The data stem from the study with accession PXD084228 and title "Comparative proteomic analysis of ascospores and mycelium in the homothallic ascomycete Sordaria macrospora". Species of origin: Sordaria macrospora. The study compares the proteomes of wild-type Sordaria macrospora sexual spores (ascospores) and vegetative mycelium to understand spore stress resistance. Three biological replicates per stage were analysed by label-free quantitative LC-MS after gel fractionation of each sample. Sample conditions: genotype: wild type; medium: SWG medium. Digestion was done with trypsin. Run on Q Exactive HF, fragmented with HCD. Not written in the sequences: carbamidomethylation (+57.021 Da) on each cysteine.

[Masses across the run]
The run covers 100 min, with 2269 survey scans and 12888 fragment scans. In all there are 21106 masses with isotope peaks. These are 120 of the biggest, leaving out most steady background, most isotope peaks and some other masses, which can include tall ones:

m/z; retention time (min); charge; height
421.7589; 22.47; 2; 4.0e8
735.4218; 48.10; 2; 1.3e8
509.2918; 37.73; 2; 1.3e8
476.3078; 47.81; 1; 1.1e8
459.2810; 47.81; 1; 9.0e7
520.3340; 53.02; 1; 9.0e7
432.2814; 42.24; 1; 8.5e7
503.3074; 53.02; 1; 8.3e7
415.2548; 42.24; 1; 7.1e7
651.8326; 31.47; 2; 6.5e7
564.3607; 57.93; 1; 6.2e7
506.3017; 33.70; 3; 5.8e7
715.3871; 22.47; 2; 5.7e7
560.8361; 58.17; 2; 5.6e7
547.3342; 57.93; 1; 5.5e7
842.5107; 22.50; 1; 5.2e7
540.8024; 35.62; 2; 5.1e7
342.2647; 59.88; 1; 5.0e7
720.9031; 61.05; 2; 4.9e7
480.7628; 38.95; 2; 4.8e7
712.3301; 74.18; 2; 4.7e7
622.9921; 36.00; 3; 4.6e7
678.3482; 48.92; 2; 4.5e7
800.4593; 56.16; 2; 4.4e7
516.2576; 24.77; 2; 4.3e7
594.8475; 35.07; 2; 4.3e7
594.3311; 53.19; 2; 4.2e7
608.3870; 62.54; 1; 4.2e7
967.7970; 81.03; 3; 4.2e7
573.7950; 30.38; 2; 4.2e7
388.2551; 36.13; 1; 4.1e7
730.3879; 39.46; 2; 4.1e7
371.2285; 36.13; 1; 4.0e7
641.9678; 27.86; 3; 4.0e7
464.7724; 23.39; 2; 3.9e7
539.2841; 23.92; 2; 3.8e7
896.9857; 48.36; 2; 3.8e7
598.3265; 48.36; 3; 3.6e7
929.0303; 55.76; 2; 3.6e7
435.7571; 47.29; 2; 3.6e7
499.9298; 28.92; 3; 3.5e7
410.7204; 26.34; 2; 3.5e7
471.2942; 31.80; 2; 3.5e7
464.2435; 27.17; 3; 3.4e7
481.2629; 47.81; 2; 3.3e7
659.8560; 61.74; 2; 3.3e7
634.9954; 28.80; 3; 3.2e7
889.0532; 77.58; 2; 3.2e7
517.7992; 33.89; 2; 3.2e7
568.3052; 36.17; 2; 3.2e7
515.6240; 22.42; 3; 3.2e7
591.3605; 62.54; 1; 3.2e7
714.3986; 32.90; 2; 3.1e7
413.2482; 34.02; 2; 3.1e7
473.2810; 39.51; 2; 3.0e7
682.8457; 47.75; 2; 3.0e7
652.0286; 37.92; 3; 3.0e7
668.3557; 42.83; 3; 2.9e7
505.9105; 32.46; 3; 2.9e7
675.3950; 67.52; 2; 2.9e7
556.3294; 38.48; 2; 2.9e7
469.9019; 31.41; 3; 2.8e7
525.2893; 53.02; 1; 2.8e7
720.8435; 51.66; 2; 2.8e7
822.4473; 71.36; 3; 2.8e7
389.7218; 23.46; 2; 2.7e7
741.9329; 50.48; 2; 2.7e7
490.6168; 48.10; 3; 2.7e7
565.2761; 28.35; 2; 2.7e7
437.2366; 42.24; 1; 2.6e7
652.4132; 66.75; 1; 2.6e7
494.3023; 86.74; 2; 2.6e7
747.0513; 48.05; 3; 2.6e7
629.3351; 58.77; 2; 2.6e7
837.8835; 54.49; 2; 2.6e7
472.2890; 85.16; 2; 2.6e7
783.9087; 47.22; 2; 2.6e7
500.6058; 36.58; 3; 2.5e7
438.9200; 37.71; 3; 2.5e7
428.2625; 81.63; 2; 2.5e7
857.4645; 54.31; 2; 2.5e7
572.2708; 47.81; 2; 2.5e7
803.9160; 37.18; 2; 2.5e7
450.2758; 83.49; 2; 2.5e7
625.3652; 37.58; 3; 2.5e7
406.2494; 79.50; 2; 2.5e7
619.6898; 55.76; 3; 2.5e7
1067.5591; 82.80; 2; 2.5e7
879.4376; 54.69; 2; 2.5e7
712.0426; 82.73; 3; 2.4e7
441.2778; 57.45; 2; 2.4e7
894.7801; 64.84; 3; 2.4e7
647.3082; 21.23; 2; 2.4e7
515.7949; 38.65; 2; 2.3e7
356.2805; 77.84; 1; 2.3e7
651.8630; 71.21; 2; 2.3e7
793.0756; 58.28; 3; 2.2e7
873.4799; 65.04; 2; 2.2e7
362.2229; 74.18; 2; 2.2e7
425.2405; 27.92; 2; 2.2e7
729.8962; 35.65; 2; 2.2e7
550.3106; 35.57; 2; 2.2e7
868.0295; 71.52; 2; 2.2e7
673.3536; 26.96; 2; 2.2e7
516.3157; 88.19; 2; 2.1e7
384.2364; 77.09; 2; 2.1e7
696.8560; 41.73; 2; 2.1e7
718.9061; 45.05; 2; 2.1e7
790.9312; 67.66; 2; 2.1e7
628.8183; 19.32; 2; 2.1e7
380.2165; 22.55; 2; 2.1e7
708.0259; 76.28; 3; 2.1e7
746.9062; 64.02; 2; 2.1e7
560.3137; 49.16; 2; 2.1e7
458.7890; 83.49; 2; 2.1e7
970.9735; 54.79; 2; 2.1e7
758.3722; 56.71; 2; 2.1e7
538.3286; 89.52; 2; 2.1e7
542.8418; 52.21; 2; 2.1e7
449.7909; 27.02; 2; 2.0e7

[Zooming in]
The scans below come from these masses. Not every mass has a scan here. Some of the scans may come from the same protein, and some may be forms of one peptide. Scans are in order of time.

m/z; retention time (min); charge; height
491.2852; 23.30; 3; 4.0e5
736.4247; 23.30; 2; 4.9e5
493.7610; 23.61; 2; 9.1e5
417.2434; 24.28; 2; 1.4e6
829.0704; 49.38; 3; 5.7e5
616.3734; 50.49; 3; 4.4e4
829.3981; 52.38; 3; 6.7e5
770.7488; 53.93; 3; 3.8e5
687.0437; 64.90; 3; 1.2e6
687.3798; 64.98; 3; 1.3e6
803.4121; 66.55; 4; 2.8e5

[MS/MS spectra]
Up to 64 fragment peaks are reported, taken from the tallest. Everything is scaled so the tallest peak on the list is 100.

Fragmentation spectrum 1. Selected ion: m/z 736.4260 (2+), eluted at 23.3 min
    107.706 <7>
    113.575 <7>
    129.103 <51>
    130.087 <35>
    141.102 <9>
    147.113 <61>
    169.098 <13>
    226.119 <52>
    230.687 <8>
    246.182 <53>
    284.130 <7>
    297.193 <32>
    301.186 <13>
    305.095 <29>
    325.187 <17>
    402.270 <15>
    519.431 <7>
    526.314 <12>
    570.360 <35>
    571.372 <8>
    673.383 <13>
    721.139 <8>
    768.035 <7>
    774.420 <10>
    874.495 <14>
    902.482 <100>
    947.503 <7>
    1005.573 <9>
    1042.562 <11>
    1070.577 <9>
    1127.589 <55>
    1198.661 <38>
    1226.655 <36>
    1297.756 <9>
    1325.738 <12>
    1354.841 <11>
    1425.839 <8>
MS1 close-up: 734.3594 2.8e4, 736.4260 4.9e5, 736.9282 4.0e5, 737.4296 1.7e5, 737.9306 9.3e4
Peptide: RGQAIFTQPAGVVK
Match probability: 99%
From: FAD/NAD(P)-binding domain-containing protein (SMACR_07747, A0A8S8ZJ76)
What each peak is: b8 (902.482), y1 (147.113), b11 (1127.589), y2 (246.182), int. QP (226.119), y1-H2O (129.103), a12 (1198.661), b12 (1226.655), y6 (570.360), y1-NH3 (130.087), int. PAGV (325.187), y4 (402.270), a8 (874.495), int. PA (169.098), b6 (673.383), b13 (1325.738), b5 (526.314), b7 (774.420), b10 (1070.577), int. PA-CO (141.102)

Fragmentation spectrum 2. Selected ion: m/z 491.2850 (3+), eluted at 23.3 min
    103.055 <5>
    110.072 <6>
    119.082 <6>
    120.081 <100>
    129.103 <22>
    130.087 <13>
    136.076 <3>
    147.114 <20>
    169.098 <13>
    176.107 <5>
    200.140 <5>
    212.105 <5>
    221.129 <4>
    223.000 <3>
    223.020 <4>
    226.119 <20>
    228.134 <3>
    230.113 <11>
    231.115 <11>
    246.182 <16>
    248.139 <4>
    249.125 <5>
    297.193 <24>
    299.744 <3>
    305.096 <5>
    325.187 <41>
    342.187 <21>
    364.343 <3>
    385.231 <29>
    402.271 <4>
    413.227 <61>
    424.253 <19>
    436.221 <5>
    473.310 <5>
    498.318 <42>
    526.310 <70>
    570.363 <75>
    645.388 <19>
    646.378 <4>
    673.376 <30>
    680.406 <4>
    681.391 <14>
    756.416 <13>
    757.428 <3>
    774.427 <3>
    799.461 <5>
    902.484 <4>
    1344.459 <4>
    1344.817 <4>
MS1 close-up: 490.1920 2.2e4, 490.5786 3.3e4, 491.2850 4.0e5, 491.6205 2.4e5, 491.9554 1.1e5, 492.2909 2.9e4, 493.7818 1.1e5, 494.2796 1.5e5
The same neutral mass as scan 1, at another charge and at about the same time. The peaks in common include scan 1's b5, b6, b7, b8, y1, y2, y4 and y6.
Peptide: RGQAIFTQPAGVVK
Match probability: 99%
From: FAD/NAD(P)-binding domain-containing protein (SMACR_07747, A0A8S8ZJ76)
What each peak is: imm. F (120.081), y6 (570.363), b5 (526.310), b4 (413.227), a5 (498.318), int. PAGV (325.187), b6 (673.376), a4 (385.231), y1-H2O (129.103), b3 (342.187), y1 (147.114), int. QP (226.119), a6 (645.388), int. PAGVV (424.253), y2 (246.182), y7-NH3 (681.391), int. PA (169.098), y1-NH3 (130.087), b7-H2O (756.416), int. FT-H2O (231.115), int. TQ (230.113), y5 (473.310), y8 (799.461), int. FT (249.125), int. FT-CO (221.129), b8 (902.484), y4 (402.271), b7 (774.427), int. AGV (228.134)

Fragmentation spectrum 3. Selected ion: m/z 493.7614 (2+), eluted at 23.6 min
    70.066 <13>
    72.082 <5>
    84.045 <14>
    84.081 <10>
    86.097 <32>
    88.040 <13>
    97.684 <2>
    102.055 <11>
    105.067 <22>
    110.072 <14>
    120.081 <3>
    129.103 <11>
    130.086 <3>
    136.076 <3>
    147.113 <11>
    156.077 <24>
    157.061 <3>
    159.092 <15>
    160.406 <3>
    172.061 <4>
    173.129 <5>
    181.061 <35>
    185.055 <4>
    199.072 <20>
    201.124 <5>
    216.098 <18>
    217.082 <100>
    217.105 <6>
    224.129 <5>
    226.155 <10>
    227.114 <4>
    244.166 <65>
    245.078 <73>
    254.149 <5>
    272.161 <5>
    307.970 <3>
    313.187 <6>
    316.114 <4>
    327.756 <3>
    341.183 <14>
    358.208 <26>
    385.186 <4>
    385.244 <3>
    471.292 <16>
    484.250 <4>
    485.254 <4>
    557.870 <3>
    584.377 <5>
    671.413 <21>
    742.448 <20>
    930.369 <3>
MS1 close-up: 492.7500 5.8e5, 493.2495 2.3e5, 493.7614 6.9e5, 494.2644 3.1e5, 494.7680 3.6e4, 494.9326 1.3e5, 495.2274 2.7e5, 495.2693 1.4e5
Peptide: DEASLINPK
Match probability: 99%
From: FAD/NAD(P)-binding domain-containing protein (SMACR_07747, A0A8S8ZJ76)
What each peak is: a2 (217.082), b2 (245.078), y2 (244.166), imm. L/I (86.097), y3 (358.208), y6 (671.413), y7 (742.448), y4 (471.292), imm. E-H2O (84.045), y3-NH3 (341.183), a1 (88.040), imm. P (70.066), y1-H2O (129.103), y1 (147.113), imm. E (102.055), y2-H2O (226.155), imm. K-NH3 (84.081), y5 (584.377), int. ASL-H2O (254.149), int. SL (201.124), int. ASL (272.161), int. SL-CO (173.129), b3 (316.114), parent-NH3++ (485.254), y1-NH3 (130.086), int. ASLI (385.244)

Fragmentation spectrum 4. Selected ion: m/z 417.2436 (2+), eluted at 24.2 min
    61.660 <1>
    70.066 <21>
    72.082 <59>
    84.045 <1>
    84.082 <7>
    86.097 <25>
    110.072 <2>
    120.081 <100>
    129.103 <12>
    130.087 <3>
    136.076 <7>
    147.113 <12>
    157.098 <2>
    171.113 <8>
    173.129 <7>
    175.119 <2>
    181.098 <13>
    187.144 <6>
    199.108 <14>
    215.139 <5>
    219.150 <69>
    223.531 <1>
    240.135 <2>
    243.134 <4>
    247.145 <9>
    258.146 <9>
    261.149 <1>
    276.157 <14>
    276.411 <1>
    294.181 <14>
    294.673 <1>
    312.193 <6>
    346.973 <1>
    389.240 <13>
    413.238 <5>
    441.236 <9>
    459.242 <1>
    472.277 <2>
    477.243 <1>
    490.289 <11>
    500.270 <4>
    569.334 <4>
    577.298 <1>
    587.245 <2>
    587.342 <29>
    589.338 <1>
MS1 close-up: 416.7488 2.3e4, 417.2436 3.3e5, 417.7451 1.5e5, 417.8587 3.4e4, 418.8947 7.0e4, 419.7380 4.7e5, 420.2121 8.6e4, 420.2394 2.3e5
Peptide: VFPTIEK
Match probability: 99%
From: FAD/NAD(P)-binding domain-containing protein (SMACR_07747, A0A8S8ZJ76)
What each peak is: imm. F (120.081), a2 (219.150), imm. V (72.082), y5 (587.342), imm. L/I (86.097), imm. P (70.066), int. PTI-H2O (294.181), int. PT (199.108), y2 (276.157), int. PT-H2O (181.098), y3 (389.240), y1 (147.113), y1-H2O (129.103), y4 (490.289), b2 (247.145), int. PTIE (441.236), y2-H2O (258.146), int. PT-CO (171.113), imm. K-NH3 (84.082), int. PTI (312.193), int. TI-CO (187.144), int. TI (215.139), int. IE (243.134), y5-H2O (569.334), y1-NH3 (130.087), y4-H2O (472.277), imm. E-H2O (84.045)

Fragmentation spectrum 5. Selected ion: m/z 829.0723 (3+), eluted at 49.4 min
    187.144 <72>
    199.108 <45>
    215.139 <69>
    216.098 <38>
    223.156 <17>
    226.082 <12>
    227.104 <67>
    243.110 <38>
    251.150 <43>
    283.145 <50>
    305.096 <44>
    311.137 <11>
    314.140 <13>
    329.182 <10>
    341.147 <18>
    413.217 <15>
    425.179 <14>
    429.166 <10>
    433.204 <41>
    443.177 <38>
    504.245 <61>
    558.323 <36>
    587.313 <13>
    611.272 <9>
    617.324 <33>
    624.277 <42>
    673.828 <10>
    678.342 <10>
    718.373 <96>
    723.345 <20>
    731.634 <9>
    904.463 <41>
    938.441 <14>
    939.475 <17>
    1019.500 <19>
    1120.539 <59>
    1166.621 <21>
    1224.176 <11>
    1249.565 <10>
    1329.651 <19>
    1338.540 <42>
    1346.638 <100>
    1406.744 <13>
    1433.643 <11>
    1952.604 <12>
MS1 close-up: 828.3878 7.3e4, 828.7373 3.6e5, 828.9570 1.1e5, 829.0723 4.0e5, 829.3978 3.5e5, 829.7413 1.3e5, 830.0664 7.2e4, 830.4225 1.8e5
Peptide: FYNQAVSQLSPETDSVTLANGDK at M+1
Match probability: 99%
From: FAD/NAD(P)-binding domain-containing protein (SMACR_07747, A0A8S8ZJ76)
What each peak is: y13 (1346.638), y7 (718.373), int. TL-CO (187.144), int. TL (215.139), int. PE (227.104), y5 (504.245), y11 (1120.539), a2 (283.145), int. PE-CO (199.108), b5 (624.277), y9 (904.463), y4 (433.204), int. NQ (243.110), int. PETD (443.177), int. SQ (216.098), y6 (617.324), b6 (723.345), y10 (1019.500), int. NQAV (413.217), b3 (425.179), b8 (938.441), b2 (311.137), int. SQL (329.182), y13++ (673.828)

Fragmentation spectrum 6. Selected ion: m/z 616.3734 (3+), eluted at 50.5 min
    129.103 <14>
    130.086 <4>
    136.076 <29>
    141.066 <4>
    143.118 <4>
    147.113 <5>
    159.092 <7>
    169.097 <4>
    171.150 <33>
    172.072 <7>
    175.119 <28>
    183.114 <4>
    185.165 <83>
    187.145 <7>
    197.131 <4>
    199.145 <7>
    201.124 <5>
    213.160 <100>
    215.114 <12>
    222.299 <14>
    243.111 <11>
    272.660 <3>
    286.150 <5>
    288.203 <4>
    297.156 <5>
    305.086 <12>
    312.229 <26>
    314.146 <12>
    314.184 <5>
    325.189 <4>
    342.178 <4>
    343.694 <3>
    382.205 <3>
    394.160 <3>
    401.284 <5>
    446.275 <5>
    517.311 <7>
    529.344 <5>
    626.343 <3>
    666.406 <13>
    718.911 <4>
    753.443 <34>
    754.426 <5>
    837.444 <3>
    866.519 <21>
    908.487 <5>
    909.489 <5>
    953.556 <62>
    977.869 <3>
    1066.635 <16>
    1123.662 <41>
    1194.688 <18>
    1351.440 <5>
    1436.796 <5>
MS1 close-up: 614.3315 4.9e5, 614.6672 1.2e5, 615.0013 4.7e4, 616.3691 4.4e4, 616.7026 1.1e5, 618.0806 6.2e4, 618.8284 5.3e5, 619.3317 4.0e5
Peptide: IVVVGGGAAGLSISHQLLR
Match probability: 90%
From: FAD/NAD(P)-binding domain-containing protein (SMACR_07747, A0A8S8ZJ76)
What each peak is: b2 (213.160), a2 (185.165), y8 (953.556), y10 (1123.662), y6 (753.443), int. VV-CO (171.150), y1 (175.119), b3 (312.229), y7 (866.519), y11 (1194.688), y9 (1066.635), y5 (666.406), int. GGGA (243.111), int. VV (199.145), int. GGG (172.072), y15 (1436.796), int. LS (201.124), y3 (401.284), y4 (529.344), y2 (288.203), y5-NH3++ (325.189), y15++ (718.911), int. LS-H2O (183.114)

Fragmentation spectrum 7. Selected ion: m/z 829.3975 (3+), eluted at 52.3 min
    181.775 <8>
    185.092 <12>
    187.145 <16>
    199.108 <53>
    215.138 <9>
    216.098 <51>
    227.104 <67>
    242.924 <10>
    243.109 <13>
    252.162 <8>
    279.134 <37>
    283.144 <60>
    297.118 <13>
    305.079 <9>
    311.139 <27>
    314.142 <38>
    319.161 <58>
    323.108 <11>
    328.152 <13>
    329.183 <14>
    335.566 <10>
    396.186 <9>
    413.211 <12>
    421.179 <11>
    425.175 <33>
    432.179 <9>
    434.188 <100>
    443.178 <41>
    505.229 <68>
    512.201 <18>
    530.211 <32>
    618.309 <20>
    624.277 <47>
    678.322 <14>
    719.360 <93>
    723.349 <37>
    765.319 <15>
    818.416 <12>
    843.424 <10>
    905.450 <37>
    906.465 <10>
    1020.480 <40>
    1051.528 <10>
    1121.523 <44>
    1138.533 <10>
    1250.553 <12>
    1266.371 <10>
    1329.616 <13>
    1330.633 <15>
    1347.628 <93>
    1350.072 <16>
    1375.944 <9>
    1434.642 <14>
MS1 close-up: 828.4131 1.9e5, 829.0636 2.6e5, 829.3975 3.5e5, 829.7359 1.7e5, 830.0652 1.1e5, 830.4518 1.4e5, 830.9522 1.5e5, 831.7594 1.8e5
Peptide: FYNQAVSQLSPETDSVTLAN(deam)GDK at M+1
Match probability: 65%
From: FAD/NAD(P)-binding domain-containing protein (SMACR_07747, A0A8S8ZJ76), if the peptide is right
What each peak is: y4 (434.188), y7 (719.360), y13 (1347.628), y5 (505.229), int. PE (227.104), a2 (283.144), y3 (319.161), int. PE-CO (199.108), int. SQ (216.098), b5 (624.277), y11 (1121.523), int. PETD (443.178), y10 (1020.480), b6 (723.349), y9 (905.450), b3 (425.175), int. PETDS (530.211), b2 (311.139), y6 (618.309), int. TL-CO (187.145), y14 (1434.642), int. SQL (329.183), int. NQ (243.109), int. PET (328.152), y13-H2O (1329.616), int. SP (185.092), int. NQAV (413.211), y8 (818.416), y12 (1250.553), b9 (1051.528), b10 (1138.533), int. TL (215.138)

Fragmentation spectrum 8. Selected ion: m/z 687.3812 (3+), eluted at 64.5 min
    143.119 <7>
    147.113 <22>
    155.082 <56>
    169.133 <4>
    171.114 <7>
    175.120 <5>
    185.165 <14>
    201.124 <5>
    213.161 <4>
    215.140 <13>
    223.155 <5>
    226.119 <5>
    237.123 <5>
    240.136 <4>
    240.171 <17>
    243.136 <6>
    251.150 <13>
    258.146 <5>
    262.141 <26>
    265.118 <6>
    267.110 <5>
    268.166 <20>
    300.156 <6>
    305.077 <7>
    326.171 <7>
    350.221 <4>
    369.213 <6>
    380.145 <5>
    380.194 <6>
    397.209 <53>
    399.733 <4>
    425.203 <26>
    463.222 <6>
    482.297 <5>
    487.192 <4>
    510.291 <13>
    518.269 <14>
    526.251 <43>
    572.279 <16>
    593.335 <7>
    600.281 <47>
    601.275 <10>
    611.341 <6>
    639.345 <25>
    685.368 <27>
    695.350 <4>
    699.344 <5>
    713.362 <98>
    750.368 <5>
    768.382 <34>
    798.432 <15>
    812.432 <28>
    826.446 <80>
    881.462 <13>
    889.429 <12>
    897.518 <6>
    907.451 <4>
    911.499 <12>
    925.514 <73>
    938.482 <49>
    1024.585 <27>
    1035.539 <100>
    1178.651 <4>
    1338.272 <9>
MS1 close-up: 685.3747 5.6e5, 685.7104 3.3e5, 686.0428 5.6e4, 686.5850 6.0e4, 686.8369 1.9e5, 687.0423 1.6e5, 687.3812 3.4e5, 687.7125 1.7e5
Peptide: IGYEHLIVVPGIEITYDK at M+1
Match probability: 99%
From: FAD/NAD(P)-binding domain-containing protein (SMACR_07747, A0A8S8ZJ76)
What each peak is: y9 (1035.539), b6 (713.362), b7 (826.446), b8 (925.514), int. PG (155.082), int. PGIE (397.209), y8 (938.482), b5 (600.281), y4 (526.251), y6 (768.382), b9 (1024.585), a6 (685.368), y3 (425.203), y2 (262.141), y5 (639.345), y1 (147.113), int. PGI (268.166), a5 (572.279), y9++ (518.269), int. IV-CO (185.165), int. IT (215.140), int. PGIEI (510.291), y7 (881.462), int. HL (251.150), a2 (143.119), b2 (171.114), int. IE (243.136), int. GIE (300.156), a8 (897.518), b4 (463.222), int. EHL (380.194), int. TY (265.118), int. PGIEIT (611.341), int. TY-CO (237.123), int. HL-CO (223.155), y6-H2O (750.368), int. EH (267.110), int. TYD (380.145), b11 (1178.651), int. IV (213.161), b6-H2O (695.350), int. GYEH (487.192)

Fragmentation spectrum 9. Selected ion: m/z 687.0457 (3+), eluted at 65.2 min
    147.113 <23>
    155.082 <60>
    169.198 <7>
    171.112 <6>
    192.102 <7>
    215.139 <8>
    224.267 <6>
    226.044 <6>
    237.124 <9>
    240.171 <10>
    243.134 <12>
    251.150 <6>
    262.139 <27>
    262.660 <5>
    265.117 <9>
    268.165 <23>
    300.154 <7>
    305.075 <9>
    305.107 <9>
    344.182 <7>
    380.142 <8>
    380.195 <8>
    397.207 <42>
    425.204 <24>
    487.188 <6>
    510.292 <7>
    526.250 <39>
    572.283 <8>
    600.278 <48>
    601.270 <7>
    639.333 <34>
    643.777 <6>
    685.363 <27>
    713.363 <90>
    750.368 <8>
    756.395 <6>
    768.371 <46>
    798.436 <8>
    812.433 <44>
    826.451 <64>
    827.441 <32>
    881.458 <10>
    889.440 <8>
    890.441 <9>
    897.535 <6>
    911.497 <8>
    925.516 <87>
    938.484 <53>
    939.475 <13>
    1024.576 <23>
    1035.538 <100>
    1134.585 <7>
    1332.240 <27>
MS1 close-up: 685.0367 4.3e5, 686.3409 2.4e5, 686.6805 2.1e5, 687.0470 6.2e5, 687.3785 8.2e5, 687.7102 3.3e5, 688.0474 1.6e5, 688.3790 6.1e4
Peptide: IGYEHLIVVPGIEITYDK
Match probability: 99%
From: FAD/NAD(P)-binding domain-containing protein (SMACR_07747, A0A8S8ZJ76)
What each peak is: y9 (1035.538), b6 (713.363), b8 (925.516), b7 (826.451), int. PG (155.082), y8 (938.484), b5 (600.278), y6 (768.371), int. PGIE (397.207), y4 (526.250), y5 (639.333), a6 (685.363), y2 (262.139), y3 (425.204), y1 (147.113), b9 (1024.576), int. PGI (268.165), int. IE (243.134), y7 (881.458), int. TY-CO (237.124), int. TY (265.117), a5 (572.283), int. TYD (380.142), int. EHL (380.195), y6-H2O (750.368), int. IT (215.139), int. PGIEI (510.292), int. EIT (344.182), int. GIE (300.154), b2 (171.112), int. HL (251.150)

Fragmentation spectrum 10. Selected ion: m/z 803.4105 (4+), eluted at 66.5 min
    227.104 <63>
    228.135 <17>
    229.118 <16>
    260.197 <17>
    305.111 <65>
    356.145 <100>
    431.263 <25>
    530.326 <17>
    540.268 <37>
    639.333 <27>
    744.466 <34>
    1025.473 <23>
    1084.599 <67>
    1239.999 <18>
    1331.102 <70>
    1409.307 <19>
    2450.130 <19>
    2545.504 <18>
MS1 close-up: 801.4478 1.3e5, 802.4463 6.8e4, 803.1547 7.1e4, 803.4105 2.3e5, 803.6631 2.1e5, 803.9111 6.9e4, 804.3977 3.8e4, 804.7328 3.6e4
Peptide: FSPEEIAVIDPAQYHHYQPGWTLVGGGLK at M+1
Match probability: 55%
From: FAD/NAD(P)-binding domain-containing protein (SMACR_07747, A0A8S8ZJ76), if the peptide is right
What each peak is: int. PEE (356.145), y11 (1084.599), int. PEEIA (540.268), y8 (744.466), int. PEEIAV (639.333), y5 (431.263), y6 (530.326), y2 (260.197), int. GGL (228.135)

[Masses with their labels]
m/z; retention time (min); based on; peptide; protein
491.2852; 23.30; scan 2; RGQAIFTQPAGVVK; FAD/NAD(P)-binding domain-containing protein (A0A8S8ZJ76)
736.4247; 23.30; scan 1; RGQAIFTQPAGVVK; FAD/NAD(P)-binding domain-containing protein (A0A8S8ZJ76)
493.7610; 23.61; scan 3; DEASLINPK; FAD/NAD(P)-binding domain-containing protein (A0A8S8ZJ76)
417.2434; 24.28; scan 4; VFPTIEK; FAD/NAD(P)-binding domain-containing protein (A0A8S8ZJ76)
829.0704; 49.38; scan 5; FYNQAVSQLSPETDSVTLANGDK at M+1; FAD/NAD(P)-binding domain-containing protein (A0A8S8ZJ76)
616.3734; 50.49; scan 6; IVVVGGGAAGLSISHQLLR; FAD/NAD(P)-binding domain-containing protein (A0A8S8ZJ76)
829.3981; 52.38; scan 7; FYNQAVSQLSPETDSVTLAN(deam)GDK at M+1 (uncertain); FAD/NAD(P)-binding domain-containing protein (A0A8S8ZJ76), if the peptide is right
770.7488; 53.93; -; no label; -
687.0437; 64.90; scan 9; IGYEHLIVVPGIEITYDK; FAD/NAD(P)-binding domain-containing protein (A0A8S8ZJ76)
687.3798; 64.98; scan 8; IGYEHLIVVPGIEITYDK at M+1; FAD/NAD(P)-binding domain-containing protein (A0A8S8ZJ76)
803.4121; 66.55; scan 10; FSPEEIAVIDPAQYHHYQPGWTLVGGGLK at M+1 (uncertain); FAD/NAD(P)-binding domain-containing protein (A0A8S8ZJ76), if the peptide is right

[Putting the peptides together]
- Scans 1, 2, 3, 4, 5, 6, 8 and 9: 6 peptides of FAD/NAD(P)-binding domain-containing protein (SMACR_07747, A0A8S8ZJ76). These scans cover residues 52-70, 110-118, 121-161, 188-194 and 197-210 of its 463 residues. Scans 7 and 10 may belong here too.